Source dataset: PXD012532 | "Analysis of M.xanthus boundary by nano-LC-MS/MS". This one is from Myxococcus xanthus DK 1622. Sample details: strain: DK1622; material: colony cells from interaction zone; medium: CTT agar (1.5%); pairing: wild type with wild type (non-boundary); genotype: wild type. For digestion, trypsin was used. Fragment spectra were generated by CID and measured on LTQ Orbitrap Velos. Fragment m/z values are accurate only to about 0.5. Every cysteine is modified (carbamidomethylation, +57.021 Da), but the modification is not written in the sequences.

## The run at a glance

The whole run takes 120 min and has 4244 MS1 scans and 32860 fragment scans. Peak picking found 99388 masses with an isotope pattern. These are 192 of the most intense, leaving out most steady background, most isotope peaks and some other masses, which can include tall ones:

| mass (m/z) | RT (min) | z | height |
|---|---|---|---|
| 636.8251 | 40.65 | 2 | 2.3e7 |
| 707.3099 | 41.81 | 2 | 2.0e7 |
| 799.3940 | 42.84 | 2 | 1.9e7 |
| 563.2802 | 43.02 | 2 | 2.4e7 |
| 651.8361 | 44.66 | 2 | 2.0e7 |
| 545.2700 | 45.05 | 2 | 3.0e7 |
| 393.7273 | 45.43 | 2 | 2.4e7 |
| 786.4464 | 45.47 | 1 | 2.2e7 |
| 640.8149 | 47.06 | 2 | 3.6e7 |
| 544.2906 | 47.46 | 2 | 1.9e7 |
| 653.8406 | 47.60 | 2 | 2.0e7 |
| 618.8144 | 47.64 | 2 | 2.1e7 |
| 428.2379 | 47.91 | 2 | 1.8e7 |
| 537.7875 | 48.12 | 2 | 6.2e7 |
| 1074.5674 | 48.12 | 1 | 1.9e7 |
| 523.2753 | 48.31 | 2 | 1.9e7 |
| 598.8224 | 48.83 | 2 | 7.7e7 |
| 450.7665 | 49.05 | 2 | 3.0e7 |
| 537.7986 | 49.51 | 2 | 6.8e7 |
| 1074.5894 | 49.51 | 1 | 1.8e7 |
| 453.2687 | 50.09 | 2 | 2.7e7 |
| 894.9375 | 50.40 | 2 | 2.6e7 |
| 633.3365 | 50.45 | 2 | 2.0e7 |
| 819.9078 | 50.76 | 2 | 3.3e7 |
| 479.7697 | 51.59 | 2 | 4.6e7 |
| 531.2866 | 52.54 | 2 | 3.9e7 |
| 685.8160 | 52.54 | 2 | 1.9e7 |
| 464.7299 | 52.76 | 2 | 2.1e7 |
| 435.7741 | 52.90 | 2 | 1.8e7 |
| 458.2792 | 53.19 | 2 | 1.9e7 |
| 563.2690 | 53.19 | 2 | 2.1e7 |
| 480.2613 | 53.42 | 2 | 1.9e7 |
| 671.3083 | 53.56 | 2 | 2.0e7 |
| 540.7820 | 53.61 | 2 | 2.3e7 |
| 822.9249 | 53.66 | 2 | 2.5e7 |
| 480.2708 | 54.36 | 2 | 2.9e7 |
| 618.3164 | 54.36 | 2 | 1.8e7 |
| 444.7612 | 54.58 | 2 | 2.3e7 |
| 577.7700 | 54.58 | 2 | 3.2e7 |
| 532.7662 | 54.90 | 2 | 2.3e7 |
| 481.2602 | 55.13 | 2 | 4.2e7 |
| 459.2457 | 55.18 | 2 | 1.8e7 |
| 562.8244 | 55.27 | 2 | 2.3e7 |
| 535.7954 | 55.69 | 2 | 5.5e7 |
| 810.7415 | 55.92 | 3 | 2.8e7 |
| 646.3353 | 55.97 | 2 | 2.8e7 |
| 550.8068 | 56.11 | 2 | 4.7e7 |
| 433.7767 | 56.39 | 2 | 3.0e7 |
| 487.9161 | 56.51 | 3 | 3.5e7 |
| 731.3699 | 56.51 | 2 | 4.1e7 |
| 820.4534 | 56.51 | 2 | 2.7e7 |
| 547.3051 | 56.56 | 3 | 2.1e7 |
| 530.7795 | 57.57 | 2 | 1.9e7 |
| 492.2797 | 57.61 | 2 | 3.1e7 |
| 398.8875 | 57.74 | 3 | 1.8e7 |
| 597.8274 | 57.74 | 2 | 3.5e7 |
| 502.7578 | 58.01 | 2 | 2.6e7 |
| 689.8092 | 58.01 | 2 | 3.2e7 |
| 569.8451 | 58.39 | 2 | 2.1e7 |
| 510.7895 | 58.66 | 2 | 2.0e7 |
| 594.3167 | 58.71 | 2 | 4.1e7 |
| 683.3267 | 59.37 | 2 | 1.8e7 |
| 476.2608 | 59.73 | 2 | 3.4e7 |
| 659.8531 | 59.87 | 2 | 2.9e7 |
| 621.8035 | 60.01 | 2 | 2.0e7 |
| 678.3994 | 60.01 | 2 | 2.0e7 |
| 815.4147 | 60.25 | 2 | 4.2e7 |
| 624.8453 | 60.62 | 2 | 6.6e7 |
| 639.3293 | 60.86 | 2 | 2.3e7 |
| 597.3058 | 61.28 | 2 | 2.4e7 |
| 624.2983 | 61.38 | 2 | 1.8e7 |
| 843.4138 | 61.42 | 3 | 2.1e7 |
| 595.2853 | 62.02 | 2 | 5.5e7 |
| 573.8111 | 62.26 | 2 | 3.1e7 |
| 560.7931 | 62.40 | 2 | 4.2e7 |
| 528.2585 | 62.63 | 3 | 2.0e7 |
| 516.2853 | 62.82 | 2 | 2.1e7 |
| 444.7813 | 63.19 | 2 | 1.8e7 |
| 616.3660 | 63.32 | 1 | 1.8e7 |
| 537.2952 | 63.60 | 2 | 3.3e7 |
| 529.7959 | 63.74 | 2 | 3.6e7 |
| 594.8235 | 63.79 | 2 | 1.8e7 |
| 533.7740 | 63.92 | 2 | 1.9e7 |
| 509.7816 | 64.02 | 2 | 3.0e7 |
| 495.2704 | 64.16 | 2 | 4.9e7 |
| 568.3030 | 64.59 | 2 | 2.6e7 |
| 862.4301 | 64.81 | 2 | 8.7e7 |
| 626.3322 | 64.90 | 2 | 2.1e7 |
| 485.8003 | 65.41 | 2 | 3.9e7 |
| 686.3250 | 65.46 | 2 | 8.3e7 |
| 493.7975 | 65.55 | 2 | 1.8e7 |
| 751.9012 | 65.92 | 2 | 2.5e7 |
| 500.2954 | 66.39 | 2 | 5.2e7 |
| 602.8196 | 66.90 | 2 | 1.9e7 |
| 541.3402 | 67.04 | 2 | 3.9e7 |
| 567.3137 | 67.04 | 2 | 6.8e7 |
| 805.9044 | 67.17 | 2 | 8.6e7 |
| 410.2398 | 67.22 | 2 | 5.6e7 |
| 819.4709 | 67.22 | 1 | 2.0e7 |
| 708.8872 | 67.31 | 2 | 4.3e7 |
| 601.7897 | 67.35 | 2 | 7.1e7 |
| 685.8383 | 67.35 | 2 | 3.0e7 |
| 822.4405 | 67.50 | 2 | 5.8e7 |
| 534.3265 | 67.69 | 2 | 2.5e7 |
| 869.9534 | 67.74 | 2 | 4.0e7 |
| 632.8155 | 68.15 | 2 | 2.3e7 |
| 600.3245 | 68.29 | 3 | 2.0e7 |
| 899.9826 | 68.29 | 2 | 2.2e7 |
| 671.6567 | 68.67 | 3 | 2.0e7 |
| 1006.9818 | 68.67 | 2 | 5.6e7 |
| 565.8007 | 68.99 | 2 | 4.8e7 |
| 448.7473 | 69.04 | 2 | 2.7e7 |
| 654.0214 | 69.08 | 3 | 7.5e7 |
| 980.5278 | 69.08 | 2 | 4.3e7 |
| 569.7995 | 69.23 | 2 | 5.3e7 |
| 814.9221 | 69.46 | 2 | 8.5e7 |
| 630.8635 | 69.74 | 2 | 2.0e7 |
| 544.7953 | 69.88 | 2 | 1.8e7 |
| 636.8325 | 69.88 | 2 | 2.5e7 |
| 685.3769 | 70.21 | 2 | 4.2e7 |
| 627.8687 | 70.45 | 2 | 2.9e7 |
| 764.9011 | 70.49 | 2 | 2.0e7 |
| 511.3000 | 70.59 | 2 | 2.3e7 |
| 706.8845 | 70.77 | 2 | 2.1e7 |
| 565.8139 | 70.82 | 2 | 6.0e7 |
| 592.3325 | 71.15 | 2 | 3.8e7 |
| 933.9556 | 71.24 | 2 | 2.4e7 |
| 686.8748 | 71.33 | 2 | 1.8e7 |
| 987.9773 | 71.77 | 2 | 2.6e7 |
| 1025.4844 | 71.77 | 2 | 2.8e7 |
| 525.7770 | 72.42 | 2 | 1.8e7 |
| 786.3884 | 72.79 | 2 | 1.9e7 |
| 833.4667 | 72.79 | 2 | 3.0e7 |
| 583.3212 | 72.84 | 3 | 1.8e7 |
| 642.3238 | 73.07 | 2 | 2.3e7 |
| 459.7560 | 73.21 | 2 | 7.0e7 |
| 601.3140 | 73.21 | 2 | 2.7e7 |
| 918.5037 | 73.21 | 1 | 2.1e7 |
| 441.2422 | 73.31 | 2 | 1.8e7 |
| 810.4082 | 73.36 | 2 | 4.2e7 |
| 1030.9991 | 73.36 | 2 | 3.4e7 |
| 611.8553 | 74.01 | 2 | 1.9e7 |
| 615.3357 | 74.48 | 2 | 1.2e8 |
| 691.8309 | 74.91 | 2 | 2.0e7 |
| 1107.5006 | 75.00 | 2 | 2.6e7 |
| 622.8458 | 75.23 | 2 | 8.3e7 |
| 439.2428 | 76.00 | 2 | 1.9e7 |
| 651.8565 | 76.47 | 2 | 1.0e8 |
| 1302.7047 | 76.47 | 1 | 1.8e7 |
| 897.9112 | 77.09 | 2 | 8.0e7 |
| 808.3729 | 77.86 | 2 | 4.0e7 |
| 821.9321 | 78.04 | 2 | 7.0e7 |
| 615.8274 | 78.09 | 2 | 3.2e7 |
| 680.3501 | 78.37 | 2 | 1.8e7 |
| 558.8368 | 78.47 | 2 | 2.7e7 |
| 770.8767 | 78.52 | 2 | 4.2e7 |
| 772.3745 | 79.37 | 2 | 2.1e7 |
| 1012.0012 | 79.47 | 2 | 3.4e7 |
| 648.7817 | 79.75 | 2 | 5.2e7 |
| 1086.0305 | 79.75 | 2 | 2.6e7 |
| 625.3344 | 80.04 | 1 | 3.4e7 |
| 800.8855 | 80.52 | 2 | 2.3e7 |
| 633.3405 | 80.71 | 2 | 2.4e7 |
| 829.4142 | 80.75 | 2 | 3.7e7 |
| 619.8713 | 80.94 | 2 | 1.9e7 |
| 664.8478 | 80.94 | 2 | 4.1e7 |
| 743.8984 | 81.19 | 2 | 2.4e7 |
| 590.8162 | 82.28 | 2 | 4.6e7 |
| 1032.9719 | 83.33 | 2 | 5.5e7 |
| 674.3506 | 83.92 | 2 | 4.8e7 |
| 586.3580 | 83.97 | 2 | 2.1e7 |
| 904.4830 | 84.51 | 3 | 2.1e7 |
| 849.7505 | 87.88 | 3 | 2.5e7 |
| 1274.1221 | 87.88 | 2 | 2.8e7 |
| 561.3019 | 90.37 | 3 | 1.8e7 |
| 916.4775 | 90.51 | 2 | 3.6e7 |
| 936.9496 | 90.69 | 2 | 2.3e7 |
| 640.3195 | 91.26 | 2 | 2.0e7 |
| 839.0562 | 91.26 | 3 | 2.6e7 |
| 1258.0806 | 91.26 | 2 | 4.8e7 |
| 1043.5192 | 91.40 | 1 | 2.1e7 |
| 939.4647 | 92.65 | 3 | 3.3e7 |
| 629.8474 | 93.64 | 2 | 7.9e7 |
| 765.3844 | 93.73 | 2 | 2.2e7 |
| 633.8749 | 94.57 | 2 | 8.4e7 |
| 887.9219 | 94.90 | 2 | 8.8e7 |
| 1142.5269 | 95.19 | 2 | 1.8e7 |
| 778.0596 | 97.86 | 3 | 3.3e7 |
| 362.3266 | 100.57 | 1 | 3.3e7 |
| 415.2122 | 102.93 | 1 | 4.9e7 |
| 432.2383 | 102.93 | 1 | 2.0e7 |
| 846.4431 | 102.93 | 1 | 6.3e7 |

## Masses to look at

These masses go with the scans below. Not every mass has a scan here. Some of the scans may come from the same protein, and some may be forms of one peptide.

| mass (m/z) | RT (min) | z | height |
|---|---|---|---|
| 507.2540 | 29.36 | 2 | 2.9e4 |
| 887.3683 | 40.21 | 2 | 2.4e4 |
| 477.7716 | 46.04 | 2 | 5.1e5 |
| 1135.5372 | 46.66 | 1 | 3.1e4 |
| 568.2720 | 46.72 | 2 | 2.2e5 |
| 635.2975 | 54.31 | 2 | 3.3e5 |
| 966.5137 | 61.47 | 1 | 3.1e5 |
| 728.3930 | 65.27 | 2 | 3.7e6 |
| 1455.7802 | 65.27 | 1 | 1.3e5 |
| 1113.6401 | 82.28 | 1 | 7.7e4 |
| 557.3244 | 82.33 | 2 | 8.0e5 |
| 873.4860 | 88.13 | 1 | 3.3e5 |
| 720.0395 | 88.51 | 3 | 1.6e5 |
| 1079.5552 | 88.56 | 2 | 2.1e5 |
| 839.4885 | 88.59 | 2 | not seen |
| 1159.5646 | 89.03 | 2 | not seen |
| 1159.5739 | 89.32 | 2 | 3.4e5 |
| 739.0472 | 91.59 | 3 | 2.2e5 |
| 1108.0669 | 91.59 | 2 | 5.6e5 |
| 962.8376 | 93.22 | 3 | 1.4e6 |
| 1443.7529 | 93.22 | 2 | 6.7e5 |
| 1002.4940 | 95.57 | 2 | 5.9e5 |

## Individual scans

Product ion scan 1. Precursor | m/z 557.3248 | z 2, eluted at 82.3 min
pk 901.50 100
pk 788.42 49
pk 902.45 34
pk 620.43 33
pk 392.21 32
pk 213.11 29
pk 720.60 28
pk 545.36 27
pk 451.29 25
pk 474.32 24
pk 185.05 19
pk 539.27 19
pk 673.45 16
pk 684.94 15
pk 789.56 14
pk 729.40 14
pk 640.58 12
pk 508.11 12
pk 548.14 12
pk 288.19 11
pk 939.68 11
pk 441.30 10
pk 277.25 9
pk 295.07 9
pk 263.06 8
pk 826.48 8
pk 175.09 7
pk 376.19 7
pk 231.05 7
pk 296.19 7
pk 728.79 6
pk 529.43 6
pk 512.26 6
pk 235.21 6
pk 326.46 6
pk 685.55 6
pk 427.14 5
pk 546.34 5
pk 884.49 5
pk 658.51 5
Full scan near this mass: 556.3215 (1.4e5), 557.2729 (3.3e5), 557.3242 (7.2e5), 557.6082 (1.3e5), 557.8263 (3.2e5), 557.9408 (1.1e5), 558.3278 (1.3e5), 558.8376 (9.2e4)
Candidate: VLLDQAWLR (prob. 0.99)
Protein: Uncharacterized protein (MXAN_2426, Q1D9M7)
Ion assignments:
  175.09 y1
  185.05 a2
  213.11 b2
  288.19 y2
  326.46 b3
  441.30 b4
  451.29 y7(2+)
  474.32 y3
  508.11 y8(2+)
  545.36 y4
  546.34 y4+i
  673.45 y5
  788.42 y6
  789.56 y6+i
  826.48 b7
  884.49 y7-17
  901.50 y7
  902.45 y7+i
  939.68 b8

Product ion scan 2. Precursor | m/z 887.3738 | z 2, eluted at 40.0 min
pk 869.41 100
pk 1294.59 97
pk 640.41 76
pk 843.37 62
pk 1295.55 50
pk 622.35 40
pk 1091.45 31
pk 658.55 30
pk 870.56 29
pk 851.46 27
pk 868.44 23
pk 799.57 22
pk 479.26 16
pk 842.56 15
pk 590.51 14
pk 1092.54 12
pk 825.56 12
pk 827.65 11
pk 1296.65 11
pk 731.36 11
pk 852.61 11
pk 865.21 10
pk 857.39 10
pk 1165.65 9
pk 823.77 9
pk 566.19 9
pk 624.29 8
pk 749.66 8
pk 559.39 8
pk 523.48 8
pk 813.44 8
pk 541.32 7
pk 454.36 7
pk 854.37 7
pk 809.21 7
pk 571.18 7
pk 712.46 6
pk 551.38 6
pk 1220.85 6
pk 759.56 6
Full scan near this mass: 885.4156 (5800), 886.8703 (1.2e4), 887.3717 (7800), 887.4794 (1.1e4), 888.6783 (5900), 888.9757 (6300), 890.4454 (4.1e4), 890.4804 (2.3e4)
Candidate: unassigned

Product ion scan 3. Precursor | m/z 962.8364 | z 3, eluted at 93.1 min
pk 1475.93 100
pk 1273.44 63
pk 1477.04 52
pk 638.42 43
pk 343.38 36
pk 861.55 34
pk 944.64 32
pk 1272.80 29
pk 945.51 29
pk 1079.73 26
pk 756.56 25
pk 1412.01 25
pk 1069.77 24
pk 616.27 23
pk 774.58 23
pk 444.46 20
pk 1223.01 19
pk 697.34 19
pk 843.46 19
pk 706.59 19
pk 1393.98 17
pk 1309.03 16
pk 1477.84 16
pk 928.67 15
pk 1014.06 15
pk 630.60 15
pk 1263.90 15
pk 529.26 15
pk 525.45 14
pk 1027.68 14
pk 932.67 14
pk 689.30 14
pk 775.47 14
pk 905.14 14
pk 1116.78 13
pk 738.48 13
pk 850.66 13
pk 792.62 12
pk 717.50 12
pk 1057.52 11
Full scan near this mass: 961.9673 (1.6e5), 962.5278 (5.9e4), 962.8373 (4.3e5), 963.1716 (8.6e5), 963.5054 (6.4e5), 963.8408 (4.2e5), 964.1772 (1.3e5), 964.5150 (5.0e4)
Candidate: LPQWLPSQEPEAVPLQVLSGSDATPAR (prob. 0.90)
Protein: Tetratricopeptide repeat protein (MXAN_0945, Q1DDR7)
Ion assignments:
  343.38 y3
  444.46 y4
  525.45 b4
  630.60 y6
  638.42 b5
  706.59 y14(2+)
  717.50 y7
  738.48 b13(2+)
  774.58 y8
  775.47 y8+i
  843.46 b15(2+) or y9-18
  861.55 y9
  932.67 b8-18
  1057.52 b19(2+)
  1079.73 b9
  1263.90 b24-18(2+)
  1272.80 b24(2+)
  1412.01 y14
  1475.93 b13
  1477.04 b13+i

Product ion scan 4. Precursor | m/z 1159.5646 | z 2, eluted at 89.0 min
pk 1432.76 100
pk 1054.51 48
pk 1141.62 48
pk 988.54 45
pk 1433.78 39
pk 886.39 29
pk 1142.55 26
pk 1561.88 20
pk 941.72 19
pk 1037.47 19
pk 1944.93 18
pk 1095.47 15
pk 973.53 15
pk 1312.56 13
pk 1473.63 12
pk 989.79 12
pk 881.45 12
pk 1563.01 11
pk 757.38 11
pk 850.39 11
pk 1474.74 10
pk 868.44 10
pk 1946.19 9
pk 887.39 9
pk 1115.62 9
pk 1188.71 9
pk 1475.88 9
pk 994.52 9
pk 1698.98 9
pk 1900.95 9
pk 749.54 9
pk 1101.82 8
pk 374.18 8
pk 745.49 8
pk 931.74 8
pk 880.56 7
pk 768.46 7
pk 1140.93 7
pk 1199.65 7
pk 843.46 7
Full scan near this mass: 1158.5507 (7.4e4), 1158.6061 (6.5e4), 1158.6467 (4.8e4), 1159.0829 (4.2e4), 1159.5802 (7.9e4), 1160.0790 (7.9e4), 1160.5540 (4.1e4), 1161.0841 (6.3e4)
Candidate: AASTTTSHEPFSLPAAFIDAGAR (prob. 0.90)
Protein: Tetratricopeptide repeat protein (MXAN_0945, Q1DDR7)
Ion assignments:
  374.18 y4
  749.54 y7
  757.38 b8
  850.39 y16(2+) or b17-18(2+)
  868.44 b9-18
  886.39 b9
  887.39 b9+i
  988.54 y10
  994.52 y19(2+)
  1037.47 b21(2+)
  1188.71 y12
  1199.65 b12-18
  1312.56 b13-18
  1432.76 y14
  1433.78 y14+i
  1561.88 y15
  1563.01 y15+i
  1698.98 y16
  1944.93 b19

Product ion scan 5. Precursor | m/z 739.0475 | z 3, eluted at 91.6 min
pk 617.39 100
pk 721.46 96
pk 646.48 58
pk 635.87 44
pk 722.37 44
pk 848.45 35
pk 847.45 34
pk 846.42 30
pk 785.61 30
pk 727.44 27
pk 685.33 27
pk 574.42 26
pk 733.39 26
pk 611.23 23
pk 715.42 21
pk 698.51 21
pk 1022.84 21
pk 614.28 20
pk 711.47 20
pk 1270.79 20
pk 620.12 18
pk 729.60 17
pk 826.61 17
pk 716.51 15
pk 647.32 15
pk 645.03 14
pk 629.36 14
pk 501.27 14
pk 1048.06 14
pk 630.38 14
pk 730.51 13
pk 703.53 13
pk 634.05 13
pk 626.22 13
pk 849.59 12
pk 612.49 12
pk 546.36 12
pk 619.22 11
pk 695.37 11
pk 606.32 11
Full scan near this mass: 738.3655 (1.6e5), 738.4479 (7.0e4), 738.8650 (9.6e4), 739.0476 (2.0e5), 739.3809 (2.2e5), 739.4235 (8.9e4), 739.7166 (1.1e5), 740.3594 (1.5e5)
Candidate: GIMDPALSDASLVVLSPETSGR (prob. 0.90)
Protein: Tetratricopeptide repeat protein (MXAN_0945, Q1DDR7)
Ion assignments:
  629.36 y6-17
  635.87 b13(2+)
  646.48 y6
  647.32 y6+i
  698.51 b7
  715.42 y7-18
  785.61 b8 or b16(2+)
  846.42 y8
  1270.79 b13

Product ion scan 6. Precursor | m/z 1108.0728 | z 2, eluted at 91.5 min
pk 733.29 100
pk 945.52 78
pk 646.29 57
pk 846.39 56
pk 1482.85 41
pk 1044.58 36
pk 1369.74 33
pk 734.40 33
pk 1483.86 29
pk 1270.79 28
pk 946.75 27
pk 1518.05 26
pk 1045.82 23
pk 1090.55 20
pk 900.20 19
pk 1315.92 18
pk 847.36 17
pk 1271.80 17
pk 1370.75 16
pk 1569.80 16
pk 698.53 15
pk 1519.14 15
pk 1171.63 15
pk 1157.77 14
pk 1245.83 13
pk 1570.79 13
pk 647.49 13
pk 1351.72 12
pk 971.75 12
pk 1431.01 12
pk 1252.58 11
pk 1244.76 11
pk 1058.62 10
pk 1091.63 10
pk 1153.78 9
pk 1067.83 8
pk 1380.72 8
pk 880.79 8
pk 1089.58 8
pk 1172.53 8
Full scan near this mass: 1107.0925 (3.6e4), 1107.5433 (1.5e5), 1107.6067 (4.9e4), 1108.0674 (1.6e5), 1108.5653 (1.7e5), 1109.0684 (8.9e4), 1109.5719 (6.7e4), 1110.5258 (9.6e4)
The same neutral mass as scan 5, in a different charge state and at about the same time. Recurring here: that scan's b7, b13, y6 and y8.
Candidate: GIMDPALSDASLVVLSPETSGR (prob. 0.90)
Protein: Tetratricopeptide repeat protein (MXAN_0945, Q1DDR7)
Ion assignments:
  646.29 y6
  647.49 y6+i
  698.53 b7
  733.29 y7
  734.40 y7+i
  846.39 y8
  847.36 y8+i
  900.20 y18(2+) or b9
  945.52 y9
  1044.58 y10
  1058.62 b11
  1157.77 y11
  1171.63 b12
  1172.53 b12+i
  1244.76 y12
  1252.58 b13-18
  1270.79 b13
  1271.80 b13+i
  1315.92 y13
  1351.72 b14-18
  1369.74 b14
  1370.75 b14+i
  1431.01 y14
  1482.85 b15
  1483.86 b15+i
  1518.05 y15
  1519.14 y15+i
  1569.80 b16
  1570.79 b16+i

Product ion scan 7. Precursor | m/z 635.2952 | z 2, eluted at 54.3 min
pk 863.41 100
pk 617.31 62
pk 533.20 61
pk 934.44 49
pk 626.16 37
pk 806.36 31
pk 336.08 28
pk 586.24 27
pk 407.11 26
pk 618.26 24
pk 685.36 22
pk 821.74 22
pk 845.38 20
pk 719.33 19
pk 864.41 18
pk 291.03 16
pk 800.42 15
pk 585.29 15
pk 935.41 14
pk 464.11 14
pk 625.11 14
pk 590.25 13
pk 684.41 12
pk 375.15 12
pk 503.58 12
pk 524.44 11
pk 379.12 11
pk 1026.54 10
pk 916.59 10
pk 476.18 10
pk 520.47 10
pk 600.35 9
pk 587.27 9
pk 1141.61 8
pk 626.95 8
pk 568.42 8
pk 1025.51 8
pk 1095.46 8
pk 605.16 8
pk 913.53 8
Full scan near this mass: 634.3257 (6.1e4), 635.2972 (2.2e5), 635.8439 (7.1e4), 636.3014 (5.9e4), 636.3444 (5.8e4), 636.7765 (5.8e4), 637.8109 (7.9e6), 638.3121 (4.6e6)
Candidate: GFMAGSENTSLR (prob. 0.99)
Protein: Uncharacterized protein (MXAN_2426, Q1D9M7)
Ion assignments:
  336.08 b3
  375.15 y3
  379.12 a4
  407.11 b4
  464.11 b5
  476.18 y4
  533.20 y10(2+) or b6-18
  590.25 y5
  626.16 prec-18(2+)
  719.33 y6
  806.36 y7
  845.38 y8-18
  863.41 y8
  864.41 y8+i
  934.44 y9
  935.41 y9+i
  1095.46 b11

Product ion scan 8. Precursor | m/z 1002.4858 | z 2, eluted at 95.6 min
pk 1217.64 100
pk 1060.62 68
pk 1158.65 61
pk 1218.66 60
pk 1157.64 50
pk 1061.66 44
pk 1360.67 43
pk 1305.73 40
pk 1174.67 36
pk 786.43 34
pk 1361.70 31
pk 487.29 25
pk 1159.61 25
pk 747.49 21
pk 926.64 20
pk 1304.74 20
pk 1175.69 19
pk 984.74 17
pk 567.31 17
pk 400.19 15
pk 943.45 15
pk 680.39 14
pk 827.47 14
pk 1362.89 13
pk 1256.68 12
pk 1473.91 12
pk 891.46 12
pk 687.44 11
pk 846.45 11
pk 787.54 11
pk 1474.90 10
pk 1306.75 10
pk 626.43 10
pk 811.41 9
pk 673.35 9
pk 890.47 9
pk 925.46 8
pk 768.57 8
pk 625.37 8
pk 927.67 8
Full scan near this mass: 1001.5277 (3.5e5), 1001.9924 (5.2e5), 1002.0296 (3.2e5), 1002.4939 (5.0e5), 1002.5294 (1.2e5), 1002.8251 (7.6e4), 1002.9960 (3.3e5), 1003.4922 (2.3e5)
Candidate: WGTGQIWNPTDFLSPQR as its M+1 isotope (prob. 0.90)
Protein: Uncharacterized protein (MXAN_2426, Q1D9M7)
Ion assignments:
  400.19 y3
  487.29 y4
  625.37 b6-18
  626.43 b6-17
  747.49 y6
  811.41 b7-18
  925.46 b8-18
  943.45 b8
  1060.62 y9
  1061.66 y9+i
  1157.64 y10-17
  1174.67 y10
  1175.69 y10+i
  1256.68 b11
  1360.67 y11
  1361.70 y11+i
  1473.91 y12
  1474.90 y12+i

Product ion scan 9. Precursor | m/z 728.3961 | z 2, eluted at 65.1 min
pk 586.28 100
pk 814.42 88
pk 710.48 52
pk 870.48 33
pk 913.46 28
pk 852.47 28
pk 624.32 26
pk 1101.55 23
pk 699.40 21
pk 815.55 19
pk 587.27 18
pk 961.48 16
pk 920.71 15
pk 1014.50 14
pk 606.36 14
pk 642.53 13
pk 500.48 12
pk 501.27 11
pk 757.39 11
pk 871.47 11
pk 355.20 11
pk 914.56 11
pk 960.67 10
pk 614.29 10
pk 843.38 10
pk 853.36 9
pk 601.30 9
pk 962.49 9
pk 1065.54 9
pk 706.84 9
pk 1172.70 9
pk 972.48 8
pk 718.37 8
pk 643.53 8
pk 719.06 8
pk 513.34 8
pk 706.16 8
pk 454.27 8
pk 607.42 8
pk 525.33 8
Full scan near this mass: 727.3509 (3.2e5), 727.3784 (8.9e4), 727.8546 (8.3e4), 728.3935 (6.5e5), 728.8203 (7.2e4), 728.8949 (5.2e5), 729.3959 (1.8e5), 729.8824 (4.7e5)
Candidate: AVLASTVDIPDAAGR (prob. 0.99)
Protein: Tetratricopeptide repeat protein (MXAN_0945, Q1DDR7)
Ion assignments:
  355.20 b4
  525.33 b6-18
  586.28 y6
  587.27 y6+i
  624.32 b7-18
  699.40 y7
  757.39 b8
  814.42 y8
  815.55 y8+i
  852.47 b9-18
  853.36 b9-18+i
  870.48 b9
  871.47 b9+i
  913.46 y9
  914.56 y9+i
  1014.50 y10
  1101.55 y11
  1172.70 y12

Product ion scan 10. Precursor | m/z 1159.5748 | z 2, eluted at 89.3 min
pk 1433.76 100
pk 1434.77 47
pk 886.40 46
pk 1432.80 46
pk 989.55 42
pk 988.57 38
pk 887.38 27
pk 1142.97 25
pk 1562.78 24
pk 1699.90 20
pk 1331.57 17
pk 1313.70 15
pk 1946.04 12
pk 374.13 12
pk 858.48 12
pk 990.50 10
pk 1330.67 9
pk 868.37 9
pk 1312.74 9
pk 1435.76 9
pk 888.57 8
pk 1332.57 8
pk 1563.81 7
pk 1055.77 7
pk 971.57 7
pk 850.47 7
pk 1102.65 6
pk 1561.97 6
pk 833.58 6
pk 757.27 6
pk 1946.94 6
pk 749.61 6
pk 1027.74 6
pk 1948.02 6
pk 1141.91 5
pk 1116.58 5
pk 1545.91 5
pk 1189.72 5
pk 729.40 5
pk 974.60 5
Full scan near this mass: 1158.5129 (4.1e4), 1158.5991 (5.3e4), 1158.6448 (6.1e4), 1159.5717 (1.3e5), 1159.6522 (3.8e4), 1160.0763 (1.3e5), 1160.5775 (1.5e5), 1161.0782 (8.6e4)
The same precursor as scan 4 and at about the same time. Recurring here: scan 4's b8, b9, y4, y7, y10, y14 and y15.
Candidate: AASTTTSHEPFSLPAAFIDAGAR (prob. 0.90)
Protein: Tetratricopeptide repeat protein (MXAN_0945, Q1DDR7)
Ion assignments:
  374.13 y4
  729.40 a8
  749.61 y7
  757.27 b8
  858.48 a9
  868.37 b9-18
  886.40 b9
  887.38 b9+i
  971.57 y10-17
  988.57 y10
  1102.65 a11
  1189.72 a12
  1312.74 b13-18
  1330.67 b13
  1432.80 y14
  1561.97 y15

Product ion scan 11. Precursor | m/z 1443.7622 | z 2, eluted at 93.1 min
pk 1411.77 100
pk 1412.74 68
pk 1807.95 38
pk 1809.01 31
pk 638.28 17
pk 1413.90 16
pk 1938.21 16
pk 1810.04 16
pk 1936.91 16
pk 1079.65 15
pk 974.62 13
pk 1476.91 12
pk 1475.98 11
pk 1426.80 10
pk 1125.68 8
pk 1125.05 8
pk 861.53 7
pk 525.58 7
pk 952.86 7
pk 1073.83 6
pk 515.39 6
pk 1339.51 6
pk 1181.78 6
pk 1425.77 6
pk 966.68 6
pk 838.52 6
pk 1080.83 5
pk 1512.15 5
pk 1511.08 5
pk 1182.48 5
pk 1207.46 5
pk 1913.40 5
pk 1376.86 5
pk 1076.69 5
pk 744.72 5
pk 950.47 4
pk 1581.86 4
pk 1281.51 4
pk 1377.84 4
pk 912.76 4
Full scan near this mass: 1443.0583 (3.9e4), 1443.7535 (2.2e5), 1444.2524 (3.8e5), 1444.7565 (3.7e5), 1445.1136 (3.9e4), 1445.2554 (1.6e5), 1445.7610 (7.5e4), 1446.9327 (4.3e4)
Same neutral mass as scan 3, in a different charge state and at about the same time. The peaks in common include scan 3's b4, b5, b9, b13, y9 and y14.
Candidate: LPQWLPSQEPEAVPLQVLSGSDATPAR (prob. 0.90)
Protein: Tetratricopeptide repeat protein (MXAN_0945, Q1DDR7)
Ion assignments:
  515.39 y5
  525.58 b4
  638.28 b5
  861.53 y9
  950.47 b8
  974.62 y10
  1073.83 y11
  1076.69 y21(2+)
  1079.65 b9
  1080.83 b9+i
  1125.05 y22(2+)
  1181.78 y23(2+)
  1376.86 b12
  1377.84 b12+i
  1411.77 y14
  1412.74 y14+i
  1475.98 b13
  1476.91 b13+i
  1511.08 y15
  1512.15 y15+i
  1581.86 y16
  1807.95 y18
  1809.01 y18+i
  1936.91 y19

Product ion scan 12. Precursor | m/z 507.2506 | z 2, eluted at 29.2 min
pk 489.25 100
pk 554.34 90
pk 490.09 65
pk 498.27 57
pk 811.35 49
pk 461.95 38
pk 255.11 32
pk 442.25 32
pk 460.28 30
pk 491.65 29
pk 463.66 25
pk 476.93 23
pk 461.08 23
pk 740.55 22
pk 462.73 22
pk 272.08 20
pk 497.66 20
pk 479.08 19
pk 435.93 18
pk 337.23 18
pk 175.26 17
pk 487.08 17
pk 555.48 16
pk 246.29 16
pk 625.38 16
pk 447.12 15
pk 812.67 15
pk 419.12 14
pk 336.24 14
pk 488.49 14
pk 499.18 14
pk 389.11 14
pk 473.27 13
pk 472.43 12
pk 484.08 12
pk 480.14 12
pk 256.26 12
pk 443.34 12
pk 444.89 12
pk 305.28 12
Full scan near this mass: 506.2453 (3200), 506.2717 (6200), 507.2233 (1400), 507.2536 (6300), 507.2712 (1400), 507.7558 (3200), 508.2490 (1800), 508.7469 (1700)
Candidate: TTADAPANPR (prob. 0.99)
Protein: Uncharacterized protein (MXAN_2426, Q1D9M7)
Ion assignments:
  175.26 y1 or a2
  246.29 a3
  272.08 y2
  389.11 b4
  442.25 b5-18
  443.34 b5-18+i
  460.28 b5
  498.27 prec-18(2+)
  554.34 y5
  555.48 y5+i
  625.38 y6
  740.55 y7
  811.35 y8

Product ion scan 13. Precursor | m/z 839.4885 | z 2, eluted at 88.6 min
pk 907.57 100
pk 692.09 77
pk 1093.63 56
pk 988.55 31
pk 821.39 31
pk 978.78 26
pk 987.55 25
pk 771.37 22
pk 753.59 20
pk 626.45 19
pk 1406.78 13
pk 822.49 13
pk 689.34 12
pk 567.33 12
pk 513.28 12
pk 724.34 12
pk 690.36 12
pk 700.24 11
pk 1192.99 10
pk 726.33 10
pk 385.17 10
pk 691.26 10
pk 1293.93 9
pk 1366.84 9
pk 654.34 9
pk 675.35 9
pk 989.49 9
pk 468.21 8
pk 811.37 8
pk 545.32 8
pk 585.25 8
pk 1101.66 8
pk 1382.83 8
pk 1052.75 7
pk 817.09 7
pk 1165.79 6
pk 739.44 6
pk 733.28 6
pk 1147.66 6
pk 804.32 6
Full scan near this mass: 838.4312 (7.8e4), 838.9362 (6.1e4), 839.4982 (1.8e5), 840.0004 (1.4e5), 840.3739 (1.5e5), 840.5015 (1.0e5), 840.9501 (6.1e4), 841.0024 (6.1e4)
Candidate: LVVSSVDAPALLQLPR (prob. 0.90)
Protein: Tetratricopeptide repeat protein (MXAN_0945, Q1DDR7)
Ion assignments:
  385.17 y3
  468.21 b5-18
  513.28 y4
  567.33 b6-18
  585.25 b6
  626.45 y5
  700.24 b7
  733.28 y14(2+)
  739.44 y6
  753.59 b8-18
  771.37 b8
  907.57 y8
  978.78 y9
  1052.75 b11
  1093.63 y10
  1147.66 b12-18
  1165.79 b12
  1293.93 b13
  1366.84 y13
  1406.78 b14

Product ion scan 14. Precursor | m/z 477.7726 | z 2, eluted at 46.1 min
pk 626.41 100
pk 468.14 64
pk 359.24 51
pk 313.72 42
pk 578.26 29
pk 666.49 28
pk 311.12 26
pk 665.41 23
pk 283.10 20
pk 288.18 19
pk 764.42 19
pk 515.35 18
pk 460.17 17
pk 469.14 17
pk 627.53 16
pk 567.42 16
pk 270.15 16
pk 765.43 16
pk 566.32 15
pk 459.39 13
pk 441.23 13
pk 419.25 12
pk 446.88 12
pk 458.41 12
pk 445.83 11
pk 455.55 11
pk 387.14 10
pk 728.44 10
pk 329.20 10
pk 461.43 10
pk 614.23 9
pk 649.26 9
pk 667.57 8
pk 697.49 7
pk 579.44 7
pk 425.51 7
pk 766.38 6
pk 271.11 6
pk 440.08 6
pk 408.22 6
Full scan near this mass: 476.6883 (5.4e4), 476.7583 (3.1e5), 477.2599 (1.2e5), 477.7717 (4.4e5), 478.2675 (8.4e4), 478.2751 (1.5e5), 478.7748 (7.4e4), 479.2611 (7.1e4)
Candidate: EGAAPAVALR (prob. 0.90)
Protein: Tetratricopeptide repeat protein (MXAN_0945, Q1DDR7)
Ion assignments:
  270.15 y2-18
  288.18 y2
  311.12 b4-18
  313.72 y6(2+)
  329.20 b4
  359.24 y3
  408.22 b5-18
  441.23 y4-17
  458.41 y4
  578.26 b7-18
  579.44 b7-18+i
  626.41 y6
  627.53 y6+i
  649.26 b8-18
  697.49 y7

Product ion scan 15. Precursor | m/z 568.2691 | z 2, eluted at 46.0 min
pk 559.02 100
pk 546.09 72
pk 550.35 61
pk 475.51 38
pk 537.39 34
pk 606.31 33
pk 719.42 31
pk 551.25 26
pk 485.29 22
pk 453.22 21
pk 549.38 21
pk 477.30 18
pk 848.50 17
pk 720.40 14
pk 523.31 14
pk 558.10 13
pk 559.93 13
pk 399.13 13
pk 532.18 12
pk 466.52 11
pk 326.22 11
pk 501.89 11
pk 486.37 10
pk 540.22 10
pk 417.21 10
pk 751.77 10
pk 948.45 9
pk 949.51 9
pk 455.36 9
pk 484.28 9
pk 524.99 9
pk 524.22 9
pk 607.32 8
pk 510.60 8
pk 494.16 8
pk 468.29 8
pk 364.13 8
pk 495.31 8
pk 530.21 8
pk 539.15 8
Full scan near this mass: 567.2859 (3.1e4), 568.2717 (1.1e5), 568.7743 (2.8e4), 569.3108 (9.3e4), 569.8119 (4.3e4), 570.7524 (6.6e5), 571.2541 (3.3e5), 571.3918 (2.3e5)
Candidate: DATEIEIHAH (prob. 0.99)
Protein: Tetratricopeptide repeat protein (MXAN_0945, Q1DDR7)
Ion assignments:
  364.13 y3
  399.13 b4-18
  417.21 b4
  455.36 b8(2+)
  475.51 y8(2+)
  477.30 y4
  530.21 b5
  559.02 prec-18(2+)
  606.31 y5
  607.32 y5+i
  719.42 y6
  720.40 y6+i
  848.50 y7
  949.51 y8

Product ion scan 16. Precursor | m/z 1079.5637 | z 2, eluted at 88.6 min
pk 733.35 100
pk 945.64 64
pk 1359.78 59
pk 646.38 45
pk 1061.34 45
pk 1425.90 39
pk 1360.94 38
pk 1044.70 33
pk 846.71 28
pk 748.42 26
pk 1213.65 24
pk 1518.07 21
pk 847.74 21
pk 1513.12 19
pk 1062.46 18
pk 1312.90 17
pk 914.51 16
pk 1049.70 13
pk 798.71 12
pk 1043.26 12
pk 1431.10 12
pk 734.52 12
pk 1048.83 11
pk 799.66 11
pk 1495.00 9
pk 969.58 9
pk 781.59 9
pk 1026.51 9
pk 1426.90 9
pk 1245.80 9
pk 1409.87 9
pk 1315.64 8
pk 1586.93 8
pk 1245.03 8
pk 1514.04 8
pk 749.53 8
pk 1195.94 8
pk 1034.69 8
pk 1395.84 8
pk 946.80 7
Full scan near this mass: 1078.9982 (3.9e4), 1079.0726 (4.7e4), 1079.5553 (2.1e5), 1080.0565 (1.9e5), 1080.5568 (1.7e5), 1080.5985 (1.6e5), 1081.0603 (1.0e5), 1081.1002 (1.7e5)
Relative to scan 5, this peptide measures about 57.01 Da lighter. Recurring here: scan 5's y6 and y8. Moved by the same mass: that scan's b13 to 1213.65 (b12 here).
Candidate: IMDPALSDASLVVLSPETSGR (prob. 0.90)
Protein: Tetratricopeptide repeat protein (MXAN_0945, Q1DDR7)
Ion assignments:
  646.38 y6
  733.35 y7
  734.52 y7+i
  846.71 y8
  914.51 b9
  945.64 y9
  946.80 y9+i
  1044.70 y10
  1195.94 b12-18
  1213.65 b12
  1245.03 y12
  1312.90 b13
  1315.64 y13
  1425.90 b14
  1426.90 b14+i
  1431.10 y14
  1495.00 b15-18
  1513.12 b15
  1514.04 b15+i
  1518.07 y15

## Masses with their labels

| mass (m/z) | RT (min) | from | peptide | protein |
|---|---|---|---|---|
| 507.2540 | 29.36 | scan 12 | TTADAPANPR | Uncharacterized protein (Q1D9M7) |
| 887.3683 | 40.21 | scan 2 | unknown | - |
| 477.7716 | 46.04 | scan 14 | EGAAPAVALR | Tetratricopeptide repeat protein (Q1DDR7) |
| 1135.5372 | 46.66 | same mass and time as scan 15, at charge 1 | DATEIEIHAH | Tetratricopeptide repeat protein (Q1DDR7) |
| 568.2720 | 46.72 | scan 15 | DATEIEIHAH | Tetratricopeptide repeat protein (Q1DDR7) |
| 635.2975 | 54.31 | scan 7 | GFMAGSENTSLR | Uncharacterized protein (Q1D9M7) |
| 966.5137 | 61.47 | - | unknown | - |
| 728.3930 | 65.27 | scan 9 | AVLASTVDIPDAAGR | Tetratricopeptide repeat protein (Q1DDR7) |
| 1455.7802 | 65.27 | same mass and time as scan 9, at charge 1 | AVLASTVDIPDAAGR | Tetratricopeptide repeat protein (Q1DDR7) |
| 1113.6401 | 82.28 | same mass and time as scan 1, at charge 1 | VLLDQAWLR | Uncharacterized protein (Q1D9M7) |
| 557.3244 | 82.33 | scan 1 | VLLDQAWLR | Uncharacterized protein (Q1D9M7) |
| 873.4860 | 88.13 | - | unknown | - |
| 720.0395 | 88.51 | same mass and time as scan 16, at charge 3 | IMDPALSDASLVVLSPETSGR | Tetratricopeptide repeat protein (Q1DDR7) |
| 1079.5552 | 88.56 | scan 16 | IMDPALSDASLVVLSPETSGR | Tetratricopeptide repeat protein (Q1DDR7) |
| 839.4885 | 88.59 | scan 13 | LVVSSVDAPALLQLPR | Tetratricopeptide repeat protein (Q1DDR7) |
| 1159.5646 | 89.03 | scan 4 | AASTTTSHEPFSLPAAFIDAGAR | Tetratricopeptide repeat protein (Q1DDR7) |
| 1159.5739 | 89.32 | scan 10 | AASTTTSHEPFSLPAAFIDAGAR | Tetratricopeptide repeat protein (Q1DDR7) |
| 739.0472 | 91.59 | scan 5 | GIMDPALSDASLVVLSPETSGR | Tetratricopeptide repeat protein (Q1DDR7) |
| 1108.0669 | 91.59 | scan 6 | GIMDPALSDASLVVLSPETSGR | Tetratricopeptide repeat protein (Q1DDR7) |
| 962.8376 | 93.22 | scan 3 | LPQWLPSQEPEAVPLQVLSGSDATPAR | Tetratricopeptide repeat protein (Q1DDR7) |
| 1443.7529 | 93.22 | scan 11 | LPQWLPSQEPEAVPLQVLSGSDATPAR | Tetratricopeptide repeat protein (Q1DDR7) |
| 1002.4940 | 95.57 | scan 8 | WGTGQIWNPTDFLSPQR as its M+1 isotope | Uncharacterized protein (Q1D9M7) |

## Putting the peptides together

- Scans 1, 7, 8 and 12: 4 peptides of Uncharacterized protein (MXAN_2426, Q1D9M7). These scans cover residues 135-146, 186-204 and 222-238 of its 545 residues.
- Scans 3, 4, 5, 6, 9, 10, 11, 13, 14, 15 and 16: 8 peptides of Tetratricopeptide repeat protein (MXAN_0945, Q1DDR7). These scans cover residues 723-765, 772-803, 832-869 and 880-889 of its 914 residues.